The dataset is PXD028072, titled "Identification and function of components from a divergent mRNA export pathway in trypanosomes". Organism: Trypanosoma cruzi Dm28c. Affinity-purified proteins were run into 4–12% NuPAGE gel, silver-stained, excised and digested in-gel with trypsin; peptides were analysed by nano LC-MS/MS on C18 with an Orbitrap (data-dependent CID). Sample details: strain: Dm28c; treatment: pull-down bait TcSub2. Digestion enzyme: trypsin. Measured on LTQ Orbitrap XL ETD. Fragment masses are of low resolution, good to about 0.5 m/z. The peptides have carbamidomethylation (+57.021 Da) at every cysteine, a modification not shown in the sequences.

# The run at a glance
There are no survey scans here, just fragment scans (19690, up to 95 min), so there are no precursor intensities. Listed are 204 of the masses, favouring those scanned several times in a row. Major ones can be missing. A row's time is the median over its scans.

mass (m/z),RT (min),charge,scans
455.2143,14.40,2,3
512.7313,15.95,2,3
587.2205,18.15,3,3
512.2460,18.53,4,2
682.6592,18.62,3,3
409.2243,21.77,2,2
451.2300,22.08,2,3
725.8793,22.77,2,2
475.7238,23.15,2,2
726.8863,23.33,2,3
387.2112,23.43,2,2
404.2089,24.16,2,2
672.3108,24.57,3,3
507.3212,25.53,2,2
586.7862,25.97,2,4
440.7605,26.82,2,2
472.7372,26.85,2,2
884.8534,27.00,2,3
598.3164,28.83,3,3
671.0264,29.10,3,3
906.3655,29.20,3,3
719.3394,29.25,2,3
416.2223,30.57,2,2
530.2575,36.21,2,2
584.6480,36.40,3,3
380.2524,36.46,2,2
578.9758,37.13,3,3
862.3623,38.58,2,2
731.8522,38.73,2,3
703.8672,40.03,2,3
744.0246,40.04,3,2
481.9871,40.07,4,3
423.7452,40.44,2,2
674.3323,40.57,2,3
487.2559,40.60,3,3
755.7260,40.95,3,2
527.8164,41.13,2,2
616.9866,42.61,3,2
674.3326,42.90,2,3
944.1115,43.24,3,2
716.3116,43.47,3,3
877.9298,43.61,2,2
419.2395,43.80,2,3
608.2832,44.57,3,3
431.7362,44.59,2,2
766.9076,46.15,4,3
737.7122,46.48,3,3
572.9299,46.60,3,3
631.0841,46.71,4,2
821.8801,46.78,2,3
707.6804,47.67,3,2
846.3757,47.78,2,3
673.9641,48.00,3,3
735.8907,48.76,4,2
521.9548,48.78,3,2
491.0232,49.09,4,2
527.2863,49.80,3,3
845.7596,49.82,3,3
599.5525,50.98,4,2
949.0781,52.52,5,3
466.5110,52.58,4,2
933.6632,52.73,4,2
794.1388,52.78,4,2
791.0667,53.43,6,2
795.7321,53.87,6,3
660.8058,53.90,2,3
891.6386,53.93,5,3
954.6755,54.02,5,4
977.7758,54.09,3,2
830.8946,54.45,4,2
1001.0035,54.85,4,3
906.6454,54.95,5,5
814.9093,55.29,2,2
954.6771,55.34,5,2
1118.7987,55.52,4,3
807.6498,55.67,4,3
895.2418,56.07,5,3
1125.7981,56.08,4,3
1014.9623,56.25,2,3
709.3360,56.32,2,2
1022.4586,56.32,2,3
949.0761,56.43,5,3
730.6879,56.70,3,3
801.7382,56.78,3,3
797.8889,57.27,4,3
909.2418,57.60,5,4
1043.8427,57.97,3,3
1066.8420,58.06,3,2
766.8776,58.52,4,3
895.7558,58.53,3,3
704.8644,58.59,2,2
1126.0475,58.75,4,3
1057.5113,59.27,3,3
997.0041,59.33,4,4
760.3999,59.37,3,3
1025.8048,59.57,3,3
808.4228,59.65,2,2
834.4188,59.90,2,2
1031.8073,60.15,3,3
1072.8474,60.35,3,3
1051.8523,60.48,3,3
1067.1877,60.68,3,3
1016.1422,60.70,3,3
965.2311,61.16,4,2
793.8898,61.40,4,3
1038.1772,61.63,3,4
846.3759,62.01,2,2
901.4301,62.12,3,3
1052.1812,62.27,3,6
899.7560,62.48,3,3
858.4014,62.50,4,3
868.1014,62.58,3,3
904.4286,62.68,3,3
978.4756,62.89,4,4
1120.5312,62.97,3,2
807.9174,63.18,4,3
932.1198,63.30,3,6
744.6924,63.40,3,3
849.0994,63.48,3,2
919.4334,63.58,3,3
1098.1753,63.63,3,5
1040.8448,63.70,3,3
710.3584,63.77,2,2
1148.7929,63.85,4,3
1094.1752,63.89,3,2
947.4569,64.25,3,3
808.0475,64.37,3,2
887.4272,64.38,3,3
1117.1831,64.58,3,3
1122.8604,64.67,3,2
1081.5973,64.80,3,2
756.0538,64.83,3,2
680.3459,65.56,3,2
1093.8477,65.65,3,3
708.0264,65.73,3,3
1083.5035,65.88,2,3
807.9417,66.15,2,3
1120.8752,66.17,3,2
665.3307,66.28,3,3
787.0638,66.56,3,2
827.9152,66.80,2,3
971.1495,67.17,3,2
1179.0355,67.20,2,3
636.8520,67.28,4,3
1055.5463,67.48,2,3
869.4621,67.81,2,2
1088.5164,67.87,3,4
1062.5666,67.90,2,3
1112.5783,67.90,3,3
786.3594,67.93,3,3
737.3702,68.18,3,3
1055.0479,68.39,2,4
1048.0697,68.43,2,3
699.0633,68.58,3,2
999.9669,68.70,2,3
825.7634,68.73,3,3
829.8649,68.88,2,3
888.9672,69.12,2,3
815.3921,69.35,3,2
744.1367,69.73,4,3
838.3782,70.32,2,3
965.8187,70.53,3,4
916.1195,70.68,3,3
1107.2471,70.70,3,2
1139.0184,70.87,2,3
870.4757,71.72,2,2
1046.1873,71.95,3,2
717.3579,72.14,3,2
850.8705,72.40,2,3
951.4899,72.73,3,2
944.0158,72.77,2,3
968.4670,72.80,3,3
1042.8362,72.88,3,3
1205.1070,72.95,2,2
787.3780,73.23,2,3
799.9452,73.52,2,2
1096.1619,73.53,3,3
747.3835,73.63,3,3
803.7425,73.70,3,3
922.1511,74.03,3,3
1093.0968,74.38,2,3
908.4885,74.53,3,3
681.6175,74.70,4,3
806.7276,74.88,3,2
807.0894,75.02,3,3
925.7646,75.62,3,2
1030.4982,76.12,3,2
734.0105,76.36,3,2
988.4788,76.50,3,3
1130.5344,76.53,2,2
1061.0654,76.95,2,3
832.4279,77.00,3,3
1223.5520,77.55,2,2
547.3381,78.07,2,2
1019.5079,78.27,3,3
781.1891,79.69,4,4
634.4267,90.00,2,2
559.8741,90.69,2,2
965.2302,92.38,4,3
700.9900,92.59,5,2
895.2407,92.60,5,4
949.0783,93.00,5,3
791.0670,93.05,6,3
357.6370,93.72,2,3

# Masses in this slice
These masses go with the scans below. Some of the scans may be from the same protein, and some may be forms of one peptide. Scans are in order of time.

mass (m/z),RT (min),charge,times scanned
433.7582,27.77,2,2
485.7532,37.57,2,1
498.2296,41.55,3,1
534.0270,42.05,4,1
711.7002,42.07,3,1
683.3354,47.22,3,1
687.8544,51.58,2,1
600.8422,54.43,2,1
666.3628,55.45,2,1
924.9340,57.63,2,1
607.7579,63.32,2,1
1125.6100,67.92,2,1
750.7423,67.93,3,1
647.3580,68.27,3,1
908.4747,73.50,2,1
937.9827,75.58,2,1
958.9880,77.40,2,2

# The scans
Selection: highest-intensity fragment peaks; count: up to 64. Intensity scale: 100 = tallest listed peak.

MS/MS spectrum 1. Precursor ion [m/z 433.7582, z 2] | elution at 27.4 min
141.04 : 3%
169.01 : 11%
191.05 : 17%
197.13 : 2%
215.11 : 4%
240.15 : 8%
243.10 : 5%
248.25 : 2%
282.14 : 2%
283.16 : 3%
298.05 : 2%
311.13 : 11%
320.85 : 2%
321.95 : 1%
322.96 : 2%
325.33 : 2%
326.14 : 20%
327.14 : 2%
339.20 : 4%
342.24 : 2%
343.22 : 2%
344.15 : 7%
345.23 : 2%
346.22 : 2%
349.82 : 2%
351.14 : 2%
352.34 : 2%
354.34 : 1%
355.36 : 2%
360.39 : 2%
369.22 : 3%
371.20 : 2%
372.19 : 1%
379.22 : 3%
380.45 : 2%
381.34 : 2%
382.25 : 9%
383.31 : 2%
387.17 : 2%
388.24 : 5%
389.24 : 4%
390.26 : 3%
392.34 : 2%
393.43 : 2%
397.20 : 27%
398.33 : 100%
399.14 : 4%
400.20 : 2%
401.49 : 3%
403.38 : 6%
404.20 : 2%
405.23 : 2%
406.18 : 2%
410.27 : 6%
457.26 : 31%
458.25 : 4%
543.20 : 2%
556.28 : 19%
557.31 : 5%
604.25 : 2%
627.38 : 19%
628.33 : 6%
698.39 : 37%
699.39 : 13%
Labelled peaks:
y5+ 457.26
y6+ +V 556.28
y7+ +A 627.38
y8+ +A 698.39
y9++ +P 398.33
b2+ +AP 169.01
b3+ +A 240.15
b4+ +A 311.13
b5+ +V 410.27
a2+ 141.04
a4+ 283.16
a5+ 382.25
y5+ isotope 458.25
y6+ isotope 557.31
y7+ isotope 628.33
y8+ isotope 699.39
Candidate peptides:
1. APAAVPAAAK | almost certain, 99%

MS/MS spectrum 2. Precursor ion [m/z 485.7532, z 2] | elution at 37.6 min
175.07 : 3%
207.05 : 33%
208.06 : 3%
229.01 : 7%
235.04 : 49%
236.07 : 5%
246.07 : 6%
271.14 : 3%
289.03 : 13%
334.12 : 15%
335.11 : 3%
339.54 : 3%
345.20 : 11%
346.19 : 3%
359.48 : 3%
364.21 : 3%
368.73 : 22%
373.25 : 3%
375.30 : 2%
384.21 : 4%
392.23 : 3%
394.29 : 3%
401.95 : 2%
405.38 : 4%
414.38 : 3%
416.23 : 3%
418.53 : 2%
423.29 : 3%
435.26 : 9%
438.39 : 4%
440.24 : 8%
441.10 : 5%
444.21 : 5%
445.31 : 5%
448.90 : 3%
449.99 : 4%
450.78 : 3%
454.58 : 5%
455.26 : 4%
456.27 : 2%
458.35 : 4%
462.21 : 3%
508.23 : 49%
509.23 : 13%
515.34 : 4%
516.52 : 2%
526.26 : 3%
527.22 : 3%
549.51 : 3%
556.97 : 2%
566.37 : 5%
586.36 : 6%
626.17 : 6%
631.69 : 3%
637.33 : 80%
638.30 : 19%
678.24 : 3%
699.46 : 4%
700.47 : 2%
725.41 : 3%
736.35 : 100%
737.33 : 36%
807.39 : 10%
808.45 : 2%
Labelled peaks:
y1+ +R 175.07
y2+ +A 246.07
y3+ +V 345.20
y4+ +Y 508.23
y5+ +E 637.33
y6+ +V 736.35
y6++ 368.73
y7+ +A 807.39
b2+ +YA 235.04
b3+ +V 334.12
b5+ +EY 626.17
b6+ +V 725.41
a2+ 207.05
a4+ 435.26
y4+ isotope 509.23
y5+ isotope 638.30
y6+ isotope 737.33
y7+ isotope 808.45
Candidate peptides:
1. YAVEYVAR | almost certain, 99%

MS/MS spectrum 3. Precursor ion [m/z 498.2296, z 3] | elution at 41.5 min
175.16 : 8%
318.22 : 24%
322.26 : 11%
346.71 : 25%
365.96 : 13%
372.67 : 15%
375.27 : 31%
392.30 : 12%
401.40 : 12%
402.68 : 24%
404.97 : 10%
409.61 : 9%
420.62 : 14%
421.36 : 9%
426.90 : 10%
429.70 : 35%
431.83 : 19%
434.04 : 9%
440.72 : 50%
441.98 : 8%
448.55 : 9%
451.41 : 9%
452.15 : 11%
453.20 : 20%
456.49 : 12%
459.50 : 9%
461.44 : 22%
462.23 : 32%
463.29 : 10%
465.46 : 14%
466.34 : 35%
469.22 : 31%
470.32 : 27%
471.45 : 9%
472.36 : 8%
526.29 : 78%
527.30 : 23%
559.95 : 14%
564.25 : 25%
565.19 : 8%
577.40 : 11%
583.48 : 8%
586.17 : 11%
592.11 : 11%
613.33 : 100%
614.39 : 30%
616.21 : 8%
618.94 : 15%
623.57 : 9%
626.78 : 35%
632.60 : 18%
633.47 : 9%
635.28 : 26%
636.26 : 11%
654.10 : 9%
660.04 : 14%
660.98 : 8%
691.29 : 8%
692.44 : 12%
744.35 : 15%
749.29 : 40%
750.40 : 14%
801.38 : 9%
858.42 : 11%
Labelled peaks:
y1+ +R 175.16
y2+ +F 322.26
y3+ +F 469.22
y4+ +G 526.29
y5+ +S 613.33
y6+ +M 744.35
y6++ 372.67
y7+ +G 801.38
y8+ +G 858.42
y8++ 429.70
y9++ +A 465.46
b7+ 564.25
b8+ +A 635.28
b9++ +G 346.71
b10+ +G 749.29
b10++ 375.27
b11++ +M 440.72
b14++ +SGF 586.17
b15++ +F 660.04
b11-H2O++ 431.83
b14-H2O++ 577.40
b8++ or b3-H2O+ 318.22
y4+ isotope 527.30
b7+ isotope 565.19
y5+ isotope 614.39
b8+ isotope 636.26
b10+ isotope 750.40
Candidate peptides:
1. HTPGGGGAGGMSGFFR | almost certain, 99%

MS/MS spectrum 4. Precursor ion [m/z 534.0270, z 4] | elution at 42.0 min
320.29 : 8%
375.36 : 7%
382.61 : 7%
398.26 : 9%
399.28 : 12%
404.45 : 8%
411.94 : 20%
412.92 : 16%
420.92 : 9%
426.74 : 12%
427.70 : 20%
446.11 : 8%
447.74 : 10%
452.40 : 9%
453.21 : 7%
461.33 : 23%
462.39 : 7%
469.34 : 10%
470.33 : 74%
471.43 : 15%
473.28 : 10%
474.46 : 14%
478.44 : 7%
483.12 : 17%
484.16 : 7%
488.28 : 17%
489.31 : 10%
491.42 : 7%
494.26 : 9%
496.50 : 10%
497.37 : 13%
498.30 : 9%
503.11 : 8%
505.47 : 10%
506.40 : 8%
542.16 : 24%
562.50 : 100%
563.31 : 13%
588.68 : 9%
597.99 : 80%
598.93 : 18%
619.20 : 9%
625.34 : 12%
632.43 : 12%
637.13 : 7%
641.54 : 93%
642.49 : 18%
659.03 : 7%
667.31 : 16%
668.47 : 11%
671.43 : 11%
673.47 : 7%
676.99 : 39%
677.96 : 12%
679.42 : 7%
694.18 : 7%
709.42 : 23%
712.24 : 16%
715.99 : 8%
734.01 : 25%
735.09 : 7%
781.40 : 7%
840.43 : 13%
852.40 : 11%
Labelled peaks:
y4+ 398.26
y6+ +NL 625.34
y7+ +S 712.24
y8+ +Q 840.43
y11++ +AIV 562.50
y11+++ 375.36
y13++ +SA 641.54
y14++ +A 676.99
y15++ +N 734.01
b6+ 667.31
b7+ +N 781.40
b8+ +A 852.40
b8++ 426.74
b9++ or y9++ 470.33
y12++ or b12++ 597.99
Candidate peptides:
1. LEHGMVNASAAIVQSNLHGGK | almost certain, 99%

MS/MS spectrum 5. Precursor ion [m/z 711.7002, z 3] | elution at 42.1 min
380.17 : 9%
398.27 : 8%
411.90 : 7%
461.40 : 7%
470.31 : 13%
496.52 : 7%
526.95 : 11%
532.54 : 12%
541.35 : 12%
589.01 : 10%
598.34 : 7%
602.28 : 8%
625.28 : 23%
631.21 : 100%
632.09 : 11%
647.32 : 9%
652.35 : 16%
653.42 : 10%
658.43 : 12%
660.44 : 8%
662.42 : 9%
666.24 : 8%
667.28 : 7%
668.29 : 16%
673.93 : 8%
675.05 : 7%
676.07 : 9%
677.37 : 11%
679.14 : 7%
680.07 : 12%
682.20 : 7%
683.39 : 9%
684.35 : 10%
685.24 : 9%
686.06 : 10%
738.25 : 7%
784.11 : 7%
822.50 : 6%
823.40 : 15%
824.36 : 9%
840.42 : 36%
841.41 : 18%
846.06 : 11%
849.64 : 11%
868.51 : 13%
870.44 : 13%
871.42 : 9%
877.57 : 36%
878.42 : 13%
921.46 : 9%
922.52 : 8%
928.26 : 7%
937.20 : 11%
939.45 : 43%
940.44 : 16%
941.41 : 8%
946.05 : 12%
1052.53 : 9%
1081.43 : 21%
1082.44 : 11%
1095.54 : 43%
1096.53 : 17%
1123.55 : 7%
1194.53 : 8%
Same neutral mass as scan 4, at another charge and at about the same time. Shared peaks include scan 4's y4+, y6+ and y8+.
Labelled peaks:
y4+ 398.27
y6+ +NL 625.28
y8+ +QS 840.42
y9+ +V 939.45
y10+ +I 1052.53
y10++ 526.95
y11+ +A 1123.55
y18++ 877.57
y19++ +H 946.05
y19+++ 631.21
b3+ +LEH 380.17
b11+ 1081.43
b11++ 541.35
b13++ +IV 647.32
y8-NH3+ 823.40
b9++ or y9++ 470.31
b12-H2O++ or y12-H2O++ 589.01
b17++ or y18-H2O++ 868.51
y9-H2O+ or b9-H2O+ 921.46
b18++ or y19-H2O++ 937.20
b12+ or y12+ 1194.53
y8-NH3+ isotope 824.36
y8+ isotope 841.41
y9+ isotope 940.44
b11+ isotope 1082.44
Candidate peptides:
1. LEHGMVNASAAIVQSNLHGGK | almost certain, 99%

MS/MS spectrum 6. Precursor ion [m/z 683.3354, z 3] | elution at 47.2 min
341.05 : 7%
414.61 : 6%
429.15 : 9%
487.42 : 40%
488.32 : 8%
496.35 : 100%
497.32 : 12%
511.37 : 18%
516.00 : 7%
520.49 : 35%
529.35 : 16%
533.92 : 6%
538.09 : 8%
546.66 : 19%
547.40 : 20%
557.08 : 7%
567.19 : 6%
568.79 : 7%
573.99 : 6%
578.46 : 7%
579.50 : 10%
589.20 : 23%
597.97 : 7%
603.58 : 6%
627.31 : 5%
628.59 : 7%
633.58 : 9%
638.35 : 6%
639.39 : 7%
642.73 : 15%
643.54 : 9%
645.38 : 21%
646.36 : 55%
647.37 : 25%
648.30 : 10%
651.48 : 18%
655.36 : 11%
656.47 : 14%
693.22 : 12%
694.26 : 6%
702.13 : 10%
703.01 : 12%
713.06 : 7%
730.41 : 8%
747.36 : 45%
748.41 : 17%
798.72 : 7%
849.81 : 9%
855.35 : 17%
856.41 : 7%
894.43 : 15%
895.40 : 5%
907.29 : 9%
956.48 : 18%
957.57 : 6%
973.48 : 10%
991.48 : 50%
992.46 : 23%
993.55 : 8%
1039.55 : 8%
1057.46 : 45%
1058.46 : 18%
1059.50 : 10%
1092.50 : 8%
Labelled peaks:
y5+ 589.20
y6+ +G 646.36
y7+ +T 747.36
y8+ +F 894.43
y9+ +P 991.48
y9++ 496.35
y10+ +T 1092.50
y10++ 546.66
b5+ 429.15
b7+ +SE 645.38
b9+ +PL 855.35
b10+ +T 956.48
b11+ +T 1057.46
b11++ 529.35
b13++ +PF 651.48
y9-H2O+ 973.48
b7-H2O+ 627.31
b11-H2O+ 1039.55
b11-H2O++ 520.49
b12-H2O++ 568.79
b14++ or y13++ 702.13
y6+ isotope 647.37
y7+ isotope 748.41
b9+ isotope 856.41
y8+ isotope 895.40
b10+ isotope 957.57
y9+ isotope 992.46
b11+ isotope 1058.46
Candidate peptides:
1. AKDGGSEPLTTPFTGGDLER | almost certain, 99%

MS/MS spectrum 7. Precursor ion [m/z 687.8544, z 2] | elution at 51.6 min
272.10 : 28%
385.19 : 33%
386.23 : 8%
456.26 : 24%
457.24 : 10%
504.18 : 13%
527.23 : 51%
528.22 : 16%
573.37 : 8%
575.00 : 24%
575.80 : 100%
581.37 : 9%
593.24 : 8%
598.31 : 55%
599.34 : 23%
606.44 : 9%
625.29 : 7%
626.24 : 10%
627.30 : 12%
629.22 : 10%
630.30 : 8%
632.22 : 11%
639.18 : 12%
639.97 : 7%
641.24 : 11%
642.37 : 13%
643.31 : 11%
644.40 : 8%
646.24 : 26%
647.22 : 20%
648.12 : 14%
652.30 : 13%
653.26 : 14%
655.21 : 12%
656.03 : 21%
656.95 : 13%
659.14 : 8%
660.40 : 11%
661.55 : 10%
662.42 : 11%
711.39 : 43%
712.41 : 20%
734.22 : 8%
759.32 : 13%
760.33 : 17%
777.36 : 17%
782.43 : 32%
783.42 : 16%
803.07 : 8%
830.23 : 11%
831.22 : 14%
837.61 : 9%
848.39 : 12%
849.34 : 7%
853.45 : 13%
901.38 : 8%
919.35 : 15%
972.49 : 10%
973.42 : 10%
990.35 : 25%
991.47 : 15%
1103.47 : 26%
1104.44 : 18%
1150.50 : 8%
Labelled peaks:
y2+ +PR 272.10
y3+ +I 385.19
y4+ +A 456.26
y5+ +A 527.23
y6+ +A 598.31
y7+ +L 711.39
y8+ +A 782.43
y9+ +A 853.45
b5+ 593.24
b7+ +AL 777.36
b8+ +A 848.39
b9+ +A 919.35
b10+ +A 990.35
b11+ +I 1103.47
b4-H2O+ 504.18
b6-H2O+ 646.24
b7-H2O+ 759.32
b7-NH3+ 760.33
b8-H2O+ 830.23
b8-NH3+ 831.22
b9-H2O+ 901.38
y3+ isotope 386.23
y4+ isotope 457.24
y5+ isotope 528.22
y6+ isotope 599.34
y7+ isotope 712.41
y8+ isotope 783.42
b8+ isotope 849.34
b10+ isotope 991.47
b11+ isotope 1104.44
Candidate peptides:
1. EYNDAALAAAIPR | almost certain, 99%

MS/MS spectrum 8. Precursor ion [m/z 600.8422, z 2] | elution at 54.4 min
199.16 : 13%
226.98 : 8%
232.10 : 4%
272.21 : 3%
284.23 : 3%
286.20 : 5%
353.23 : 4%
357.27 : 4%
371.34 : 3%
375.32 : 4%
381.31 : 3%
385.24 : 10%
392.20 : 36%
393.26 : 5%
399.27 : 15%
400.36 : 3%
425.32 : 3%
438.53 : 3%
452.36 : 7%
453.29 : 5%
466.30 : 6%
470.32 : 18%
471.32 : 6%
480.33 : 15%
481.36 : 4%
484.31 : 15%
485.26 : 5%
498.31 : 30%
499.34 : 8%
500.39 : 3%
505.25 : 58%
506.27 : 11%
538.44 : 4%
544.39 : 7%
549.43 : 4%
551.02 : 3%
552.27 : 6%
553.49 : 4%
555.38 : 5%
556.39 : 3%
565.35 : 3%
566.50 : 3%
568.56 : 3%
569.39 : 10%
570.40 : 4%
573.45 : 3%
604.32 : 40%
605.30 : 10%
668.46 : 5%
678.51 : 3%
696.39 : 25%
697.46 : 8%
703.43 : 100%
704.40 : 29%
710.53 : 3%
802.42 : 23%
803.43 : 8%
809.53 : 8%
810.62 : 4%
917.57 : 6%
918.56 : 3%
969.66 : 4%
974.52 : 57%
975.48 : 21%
Labelled peaks:
y2+ +GR 232.10
y3+ +C 392.20
y4+ +I 505.25
y5+ +V 604.32
y6+ +V 703.43
y7+ +V 802.42
y8+ +D 917.57
y9+ +G 974.52
b3+ +LLG 284.23
b4+ +D 399.27
b5+ +V 498.31
b7+ +VV 696.39
b8+ +I 809.53
b9+ +C 969.66
b4-H2O+ 381.31
b5-H2O+ 480.33
b7-H2O+ 678.51
a2+ 199.16
a4+ 371.34
a5+ 470.32
a6+ 569.39
a7+ 668.46
y3+ isotope 393.26
b4+ isotope 400.36
b5-H2O+ isotope 481.36
b5+ isotope 499.34
y4+ isotope 506.27
y5+ isotope 605.30
b7+ isotope 697.46
y6+ isotope 704.40
y7+ isotope 803.43
b8+ isotope 810.62
y8+ isotope 918.56
y9+ isotope 975.48
Candidate peptides:
1. LLGDVVVICGR | almost certain, 99%

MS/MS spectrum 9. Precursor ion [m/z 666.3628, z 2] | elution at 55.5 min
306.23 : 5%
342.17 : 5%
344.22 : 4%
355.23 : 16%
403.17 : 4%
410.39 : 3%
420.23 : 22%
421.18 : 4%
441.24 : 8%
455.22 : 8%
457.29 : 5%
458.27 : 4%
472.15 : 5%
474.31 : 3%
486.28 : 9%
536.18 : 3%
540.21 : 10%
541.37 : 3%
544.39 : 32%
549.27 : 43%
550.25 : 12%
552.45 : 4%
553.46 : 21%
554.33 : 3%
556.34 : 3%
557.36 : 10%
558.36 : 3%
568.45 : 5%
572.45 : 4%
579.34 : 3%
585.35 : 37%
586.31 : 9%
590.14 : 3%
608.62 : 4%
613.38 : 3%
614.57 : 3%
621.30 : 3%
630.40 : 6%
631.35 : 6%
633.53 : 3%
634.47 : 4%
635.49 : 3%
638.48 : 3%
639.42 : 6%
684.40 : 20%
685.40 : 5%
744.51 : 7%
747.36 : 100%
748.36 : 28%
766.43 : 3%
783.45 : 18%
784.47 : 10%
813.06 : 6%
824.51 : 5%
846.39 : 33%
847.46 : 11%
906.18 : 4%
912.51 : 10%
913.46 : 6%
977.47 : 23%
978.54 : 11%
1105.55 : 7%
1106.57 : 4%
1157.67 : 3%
Labelled peaks:
y2+ +MR 306.23
y3+ +N 420.23
y4+ +E 549.27
y6+ +VV 747.36
y7+ +V 846.39
y8+ +M 977.47
y9+ +Q 1105.55
y9++ 553.46
b3+ +LLQ 355.23
b4+ +M 486.28
b5+ +V 585.35
b6+ +V 684.40
b7+ +V 783.45
b8+ +E 912.51
b10+ +NM 1157.67
y3-NH3+ 403.17
y5-NH3+ 631.35
y9-H2O++ 544.39
b7-NH3+ 766.43
a5+ 557.36
y3+ isotope 421.18
y4+ isotope 550.25
b5+ isotope 586.31
b6+ isotope 685.40
y6+ isotope 748.36
b7+ isotope 784.47
y7+ isotope 847.46
b8+ isotope 913.46
y8+ isotope 978.54
y9+ isotope 1106.57
Candidate peptides:
1. LLQMVVVENMR | almost certain, 99%

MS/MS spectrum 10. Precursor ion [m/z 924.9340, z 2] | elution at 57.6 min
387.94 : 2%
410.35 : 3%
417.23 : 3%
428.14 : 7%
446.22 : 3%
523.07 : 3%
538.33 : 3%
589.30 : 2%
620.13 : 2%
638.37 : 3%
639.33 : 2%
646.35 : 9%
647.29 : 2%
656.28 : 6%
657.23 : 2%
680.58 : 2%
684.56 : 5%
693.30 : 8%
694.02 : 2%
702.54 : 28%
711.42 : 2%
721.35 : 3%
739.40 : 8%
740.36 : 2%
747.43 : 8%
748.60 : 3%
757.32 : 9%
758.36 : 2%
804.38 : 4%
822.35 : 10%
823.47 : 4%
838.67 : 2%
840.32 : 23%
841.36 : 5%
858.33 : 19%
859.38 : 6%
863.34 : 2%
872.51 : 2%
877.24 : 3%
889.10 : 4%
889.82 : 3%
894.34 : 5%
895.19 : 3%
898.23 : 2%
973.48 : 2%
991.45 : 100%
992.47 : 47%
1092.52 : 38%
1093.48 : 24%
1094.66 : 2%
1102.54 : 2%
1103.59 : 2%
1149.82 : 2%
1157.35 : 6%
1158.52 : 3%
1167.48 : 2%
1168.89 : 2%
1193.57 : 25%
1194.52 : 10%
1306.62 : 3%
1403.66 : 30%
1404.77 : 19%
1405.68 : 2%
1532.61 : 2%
Compared with scan 6, this peptide measures about 199.13 Da lighter. Shared peaks include that scan's y5+, y6+, y7+, y8+, y9+ and y10+. Moved by the same mass: that scan's b7+ to 446.22 (b5+ here), b9+ to 656.28 (b7+ here), b10+ to 757.32 (b8+ here), b11+ to 858.33 (b9+ here).
Labelled peaks:
y3+ +LER 417.23
y5+ +GD 589.30
y6+ +G 646.35
y7+ +T 747.43
y8+ +F 894.34
y9+ +P 991.45
y10+ +T 1092.52
y11+ +T 1193.57
y12+ +L 1306.62
y13+ +P 1403.66
y13++ 702.54
b5+ 446.22
b7+ +PL 656.28
b8+ +T 757.32
b9+ +T 858.33
b11+ +PF 1102.54
y9-H2O+ 973.48
b5-H2O+ 428.14
b7-H2O+ 638.37
b8-H2O+ 739.40
b9-H2O+ 840.32
y6+ isotope 647.29
b7+ isotope 657.23
b8-H2O+ isotope 740.36
y7+ isotope 748.60
b8+ isotope 758.36
b9+ isotope 859.38
y8+ isotope 895.19
y9+ isotope 992.47
y10+ isotope 1093.48
y11+ isotope 1194.52
y13+ isotope 1404.77
Candidate peptides:
1. DGGSEPLTTPFTGGDLER | almost certain, 99%

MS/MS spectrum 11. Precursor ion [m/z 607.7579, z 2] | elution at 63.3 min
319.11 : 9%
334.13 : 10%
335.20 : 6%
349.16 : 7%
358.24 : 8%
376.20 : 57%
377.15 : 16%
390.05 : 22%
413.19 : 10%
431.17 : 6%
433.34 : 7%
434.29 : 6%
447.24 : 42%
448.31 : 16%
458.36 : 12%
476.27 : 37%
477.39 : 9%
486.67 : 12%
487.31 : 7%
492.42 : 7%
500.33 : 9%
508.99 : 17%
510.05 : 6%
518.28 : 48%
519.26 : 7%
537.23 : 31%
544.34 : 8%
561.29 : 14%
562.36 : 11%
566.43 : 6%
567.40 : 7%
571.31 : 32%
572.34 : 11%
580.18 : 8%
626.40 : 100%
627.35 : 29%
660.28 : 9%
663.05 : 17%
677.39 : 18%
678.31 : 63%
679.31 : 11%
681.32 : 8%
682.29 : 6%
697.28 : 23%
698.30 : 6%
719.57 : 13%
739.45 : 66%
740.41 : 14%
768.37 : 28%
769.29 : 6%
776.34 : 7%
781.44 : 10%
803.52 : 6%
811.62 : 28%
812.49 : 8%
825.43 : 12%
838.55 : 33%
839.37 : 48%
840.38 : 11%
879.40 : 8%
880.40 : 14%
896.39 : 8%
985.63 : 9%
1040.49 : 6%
Labelled peaks:
y3+ +GSR 319.11
y4+ +G 376.20
y5+ +A 447.24
y6+ +A 518.28
y7+ +C 678.31
y8+ +F 825.43
y8++ 413.19
y9++ +F 486.67
b3+ +(-17.03)-QMF 390.05
b4+ +F 537.23
b5+ +C 697.28
b6+ +A 768.37
b7+ +A 839.37
b8+ +G 896.39
b10+ +GS 1040.49
y4-H2O+ 358.24
y7-H2O+ 660.28
b8-NH3+ 879.40
y4+ isotope 377.15
y5+ isotope 448.31
y7+ isotope 679.31
b5+ isotope 698.30
b6+ isotope 769.29
b7+ isotope 840.38
Candidate peptides:
1. (-17.03)-QMFFCAAGGSR | almost certain, 99%

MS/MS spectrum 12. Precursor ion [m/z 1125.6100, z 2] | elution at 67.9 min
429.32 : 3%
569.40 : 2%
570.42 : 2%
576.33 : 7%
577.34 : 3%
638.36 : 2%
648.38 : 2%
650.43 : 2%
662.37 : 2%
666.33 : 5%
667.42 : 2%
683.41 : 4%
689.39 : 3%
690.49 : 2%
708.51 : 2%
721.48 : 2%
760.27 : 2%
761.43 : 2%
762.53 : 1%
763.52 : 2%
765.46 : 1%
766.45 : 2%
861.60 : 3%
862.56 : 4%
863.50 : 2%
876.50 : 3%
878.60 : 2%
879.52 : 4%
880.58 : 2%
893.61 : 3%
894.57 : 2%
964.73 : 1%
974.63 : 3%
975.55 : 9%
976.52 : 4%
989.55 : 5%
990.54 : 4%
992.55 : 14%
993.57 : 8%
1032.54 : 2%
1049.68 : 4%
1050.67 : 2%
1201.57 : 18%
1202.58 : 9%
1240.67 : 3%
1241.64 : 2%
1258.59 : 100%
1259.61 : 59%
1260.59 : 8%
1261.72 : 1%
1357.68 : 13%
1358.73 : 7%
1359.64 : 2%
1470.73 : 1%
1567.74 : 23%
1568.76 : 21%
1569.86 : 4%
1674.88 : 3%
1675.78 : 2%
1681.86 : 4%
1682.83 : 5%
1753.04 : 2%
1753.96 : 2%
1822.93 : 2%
Labelled peaks:
y4+ 429.32
y5+ +F 576.33
y6+ +I 689.39
y8+ +TA 861.60
y10+ +GA 989.55
y12+ +PD 1201.57
y13+ +G 1258.59
y14+ +V 1357.68
y16+ +PL 1567.74
y17+ +N 1681.86
y18+ +A 1753.04
b7+ 683.41
b9+ +PL 893.61
b10+ +V 992.55
b11+ +G 1049.68
b18+ 1674.88
y13-H2O+ 1240.67
b7-NH3+ 666.33
b8-NH3+ 763.52
b9-NH3+ 876.50
b10-H2O+ 974.63
b10-NH3+ 975.55
b11-NH3+ 1032.54
y5+ isotope 577.34
b7-NH3+ isotope 667.42
b9+ isotope 894.57
b10-NH3+ isotope 976.52
y10+ isotope 990.54
b10+ isotope 993.57
b11+ isotope 1050.67
y12+ isotope 1202.58
y13+ isotope 1259.61
y14+ isotope 1358.73
y16+ isotope 1568.76
b18+ isotope 1675.78
y17+ isotope 1682.83
y18+ isotope 1753.96
Candidate peptides:
1. LIGDVANPLVGPDGATAIFGPQK | almost certain, 99%

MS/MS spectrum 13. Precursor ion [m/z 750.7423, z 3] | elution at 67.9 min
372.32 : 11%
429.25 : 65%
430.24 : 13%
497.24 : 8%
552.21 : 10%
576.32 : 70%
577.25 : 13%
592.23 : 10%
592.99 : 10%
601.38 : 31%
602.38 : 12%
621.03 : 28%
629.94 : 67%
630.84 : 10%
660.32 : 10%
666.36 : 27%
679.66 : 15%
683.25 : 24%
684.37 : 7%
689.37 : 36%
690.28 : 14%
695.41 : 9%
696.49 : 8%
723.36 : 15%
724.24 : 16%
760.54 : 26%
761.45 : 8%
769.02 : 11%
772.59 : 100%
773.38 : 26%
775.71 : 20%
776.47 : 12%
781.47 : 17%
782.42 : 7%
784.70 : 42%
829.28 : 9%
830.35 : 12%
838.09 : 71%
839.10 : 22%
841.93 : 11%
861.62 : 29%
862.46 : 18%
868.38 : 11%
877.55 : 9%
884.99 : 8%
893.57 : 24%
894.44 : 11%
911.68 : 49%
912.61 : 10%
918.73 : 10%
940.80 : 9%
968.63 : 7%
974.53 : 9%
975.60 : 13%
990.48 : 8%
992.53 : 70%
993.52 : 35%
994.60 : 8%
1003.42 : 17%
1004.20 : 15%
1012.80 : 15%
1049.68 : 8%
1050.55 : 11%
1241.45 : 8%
The same neutral mass as scan 12, at another charge and at about the same time. Recurring here: that scan's b7+, b9+, b10+, b11+, y4+, y5+, y6+ and y8+.
Labelled peaks:
y3+ +PQK 372.32
y4+ +G 429.25
y5+ +F 576.32
y6+ +I 689.37
y7+ +A 760.54
y8+ +T 861.62
y12++ 601.38
y13++ +G 629.94
y14++ +V 679.66
y16++ +PL 784.70
y17++ +N 841.93
y21++ 1012.80
b7+ 683.25
b9+ +PL 893.57
b10+ +V 992.53
b11+ +G 1049.68
b14++ +PDG 660.32
b15++ +A 695.41
b17++ +TA 781.47
b18++ +I 838.09
b19++ +F 911.68
b7-NH3+ 666.36
b10-H2O+ 974.53
b17-H2O++ 772.59
y4+ isotope 430.24
y5+ isotope 577.25
b7+ isotope 684.37
y6+ isotope 690.28
y7+ isotope 761.45
y8+ isotope 862.46
b9+ isotope 894.44
b10+ isotope 993.52
Candidate peptides:
1. LIGDVANPLVGPDGATAIFGPQK | almost certain, 99%

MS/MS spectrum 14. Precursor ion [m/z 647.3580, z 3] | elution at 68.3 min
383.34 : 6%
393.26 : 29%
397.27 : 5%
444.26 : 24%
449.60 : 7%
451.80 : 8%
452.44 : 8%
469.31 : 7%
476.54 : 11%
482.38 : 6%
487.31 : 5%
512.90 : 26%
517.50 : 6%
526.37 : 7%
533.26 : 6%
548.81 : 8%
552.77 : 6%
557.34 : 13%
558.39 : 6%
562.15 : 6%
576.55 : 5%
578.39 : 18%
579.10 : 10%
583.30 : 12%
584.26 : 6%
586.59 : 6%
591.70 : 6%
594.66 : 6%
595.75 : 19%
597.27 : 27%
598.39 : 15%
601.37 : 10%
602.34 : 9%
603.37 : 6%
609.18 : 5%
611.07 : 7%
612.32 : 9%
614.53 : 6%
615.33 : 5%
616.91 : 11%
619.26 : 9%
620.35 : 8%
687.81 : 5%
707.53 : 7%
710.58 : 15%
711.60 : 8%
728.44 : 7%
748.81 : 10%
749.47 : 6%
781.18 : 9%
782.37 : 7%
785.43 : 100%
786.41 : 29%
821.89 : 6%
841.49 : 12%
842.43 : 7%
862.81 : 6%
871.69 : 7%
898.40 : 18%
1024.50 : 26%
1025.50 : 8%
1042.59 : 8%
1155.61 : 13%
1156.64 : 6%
Labelled peaks:
y4+ 444.26
y5+ +I 557.34
y7+ +PM 785.43
y7++ 393.26
y16++ 821.89
y17++ +V 871.69
b4+ 397.27
b5+ +E 526.37
b7+ +MA 728.44
b12+ 1155.61
b12++ 578.39
b15++ +PMI 748.81
b11-H2O++ or y10-H2O++ 512.90
y8+ or b9+ 898.40
b11-H2O+ or y10-H2O+ 1024.50
y10+ or b11+ 1042.59
y5+ isotope 558.39
y7+ isotope 786.41
b12+ isotope 1156.64
Candidate peptides:
1. VVVVEMAVASGLPMIPEAK | almost certain, 99%

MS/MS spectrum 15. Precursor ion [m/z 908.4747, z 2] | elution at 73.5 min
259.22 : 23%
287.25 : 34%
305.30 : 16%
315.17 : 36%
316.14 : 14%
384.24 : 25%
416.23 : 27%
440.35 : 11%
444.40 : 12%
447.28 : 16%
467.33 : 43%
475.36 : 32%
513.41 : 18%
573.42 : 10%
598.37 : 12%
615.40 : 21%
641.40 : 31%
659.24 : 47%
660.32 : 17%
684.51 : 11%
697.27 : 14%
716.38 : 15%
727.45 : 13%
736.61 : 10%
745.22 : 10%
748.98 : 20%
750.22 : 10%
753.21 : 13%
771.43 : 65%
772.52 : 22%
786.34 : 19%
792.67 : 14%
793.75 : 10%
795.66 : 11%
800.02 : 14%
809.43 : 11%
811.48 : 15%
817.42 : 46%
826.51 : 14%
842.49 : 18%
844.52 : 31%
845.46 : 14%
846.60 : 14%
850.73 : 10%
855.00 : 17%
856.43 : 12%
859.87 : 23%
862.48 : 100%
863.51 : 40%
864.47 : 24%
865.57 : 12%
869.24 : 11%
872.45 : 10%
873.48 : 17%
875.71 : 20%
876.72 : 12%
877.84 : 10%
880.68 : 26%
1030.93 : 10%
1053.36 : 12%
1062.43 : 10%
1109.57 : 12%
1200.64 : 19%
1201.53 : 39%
Labelled peaks: no assignments
Candidate peptides: unassigned

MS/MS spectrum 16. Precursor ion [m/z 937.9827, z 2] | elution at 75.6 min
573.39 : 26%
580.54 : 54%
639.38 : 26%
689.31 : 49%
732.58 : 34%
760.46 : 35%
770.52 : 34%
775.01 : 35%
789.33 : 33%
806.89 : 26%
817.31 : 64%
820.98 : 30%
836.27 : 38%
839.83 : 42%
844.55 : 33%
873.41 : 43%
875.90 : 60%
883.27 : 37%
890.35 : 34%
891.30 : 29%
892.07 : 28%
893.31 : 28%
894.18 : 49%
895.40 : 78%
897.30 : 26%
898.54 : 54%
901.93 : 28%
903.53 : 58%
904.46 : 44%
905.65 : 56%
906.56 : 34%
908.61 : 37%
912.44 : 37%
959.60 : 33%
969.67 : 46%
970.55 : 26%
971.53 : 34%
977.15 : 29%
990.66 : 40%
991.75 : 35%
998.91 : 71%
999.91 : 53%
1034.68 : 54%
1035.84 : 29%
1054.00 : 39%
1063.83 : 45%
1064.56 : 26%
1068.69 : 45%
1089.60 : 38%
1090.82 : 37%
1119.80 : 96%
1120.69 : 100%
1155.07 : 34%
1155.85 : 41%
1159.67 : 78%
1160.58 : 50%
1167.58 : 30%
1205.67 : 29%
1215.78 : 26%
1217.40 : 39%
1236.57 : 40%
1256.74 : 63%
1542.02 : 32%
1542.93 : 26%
Labelled peaks:
y8+ 898.54
y9+ +A 969.67
y10+ +V 1068.69
y11+ +V 1167.58
y15+ 1542.02
y6-NH3+ 639.38
b7-H2O+ 789.33
y9+ isotope 970.55
y15+ isotope 1542.93
Candidate peptides:
1. WM(+15.99)TGTDVVAELLDLPAK | highly likely, 90%

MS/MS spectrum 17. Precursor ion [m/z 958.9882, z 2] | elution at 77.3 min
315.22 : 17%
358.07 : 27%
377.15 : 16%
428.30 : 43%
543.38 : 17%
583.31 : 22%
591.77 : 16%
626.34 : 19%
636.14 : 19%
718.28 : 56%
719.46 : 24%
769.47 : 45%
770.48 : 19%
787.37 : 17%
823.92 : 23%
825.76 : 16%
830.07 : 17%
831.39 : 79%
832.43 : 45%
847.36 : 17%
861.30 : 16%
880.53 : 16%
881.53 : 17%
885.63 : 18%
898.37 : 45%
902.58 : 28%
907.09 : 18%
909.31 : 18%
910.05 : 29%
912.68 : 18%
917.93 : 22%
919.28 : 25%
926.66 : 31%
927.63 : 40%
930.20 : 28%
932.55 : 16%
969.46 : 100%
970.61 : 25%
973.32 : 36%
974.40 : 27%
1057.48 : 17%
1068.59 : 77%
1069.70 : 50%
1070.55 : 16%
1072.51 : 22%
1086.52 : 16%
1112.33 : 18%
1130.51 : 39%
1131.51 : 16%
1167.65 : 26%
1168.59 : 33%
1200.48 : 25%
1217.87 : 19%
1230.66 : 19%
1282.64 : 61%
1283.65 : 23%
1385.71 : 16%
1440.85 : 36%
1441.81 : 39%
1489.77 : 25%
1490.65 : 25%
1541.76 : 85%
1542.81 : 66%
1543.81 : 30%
Against scan 16, the neutral mass is about 42.01 Da heavier. The peaks in common include that scan's y8+, y9+, y10+, y11+ and y15+.
Labelled peaks:
y3+ +PAK 315.22
y4+ +L 428.30
y5+ +D 543.38
y7+ +LL 769.47
y8+ +E 898.37
y9+ +A 969.46
y10+ +V 1068.59
y11+ +V 1167.65
y12+ +D 1282.64
y14+ +GT 1440.85
y15+ +T 1541.76
b13+ 1489.77
b2-H2O+ 358.07
b10-H2O+ 1130.51
y7+ isotope 770.48
y9+ isotope 970.61
y10+ isotope 1069.70
b10-H2O+ isotope 1131.51
y12+ isotope 1283.65
y14+ isotope 1441.81
b13+ isotope 1490.65
y15+ isotope 1542.81
Candidate peptides:
1. (+42.01)-WM(+15.99)TGTDVVAELLDLPAK | more likely than not, 65%
2. (+42.01)-W(+15.99)MTGTDVVAELLDLPAK | less likely, 10%
These differ only in where the modification sits.

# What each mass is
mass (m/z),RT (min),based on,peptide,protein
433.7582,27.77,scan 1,APAAVPAAAK,Glycerate kinase (V5AXK4)
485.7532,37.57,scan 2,YAVEYVAR,Glycerate kinase (V5AXK4)
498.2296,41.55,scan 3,HTPGGGGAGGMSGFFR,Glycerate kinase (V5AXK4)
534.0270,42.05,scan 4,LEHGMVNASAAIVQSNLHGGK,Glycerate kinase (V5AXK4)
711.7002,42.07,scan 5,LEHGMVNASAAIVQSNLHGGK,Glycerate kinase (V5AXK4)
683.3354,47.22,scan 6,AKDGGSEPLTTPFTGGDLER,Glycerate kinase (V5AXK4)
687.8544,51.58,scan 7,EYNDAALAAAIPR,Glycerate kinase (V5AXK4)
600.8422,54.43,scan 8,LLGDVVVICGR,Glycerate kinase (V5AXK4)
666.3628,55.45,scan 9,LLQMVVVENMR,Glycerate kinase (V5AXK4)
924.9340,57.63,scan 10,DGGSEPLTTPFTGGDLER,Glycerate kinase (V5AXK4)
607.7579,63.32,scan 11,(-17.03)-QMFFCAAGGSR,Glycerate kinase (V5AXK4)
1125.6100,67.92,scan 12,LIGDVANPLVGPDGATAIFGPQK,Glycerate kinase (V5AXK4)
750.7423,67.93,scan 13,LIGDVANPLVGPDGATAIFGPQK,Glycerate kinase (V5AXK4)
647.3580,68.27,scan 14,VVVVEMAVASGLPMIPEAK,Glycerate kinase (V5AXK4)
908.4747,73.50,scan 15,unknown,-
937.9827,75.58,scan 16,WM(+15.99)TGTDVVAELLDLPAK,Glycerate kinase (V5AXK4)
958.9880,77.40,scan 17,(+42.01)-WM(+15.99)TGTDVVAELLDLPAK (uncertain),"Glycerate kinase (V5AXK4), if the peptide is right"

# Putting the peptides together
- Scans 1, 2, 3, 4, 5, 6, 7, 8, 9, 10, 11, 12, 13, 14 and 16: 13 peptides of Glycerate kinase (TCDM_06036, V5AXK4). These scans cover residues 129-147, 164-171, 215-234, 246-256, 266-288, 305-325, 340-355, 362-378, 406-416, 424-434, 456-468 and 511-520 of its 525 residues. Scan 17 may belong here too.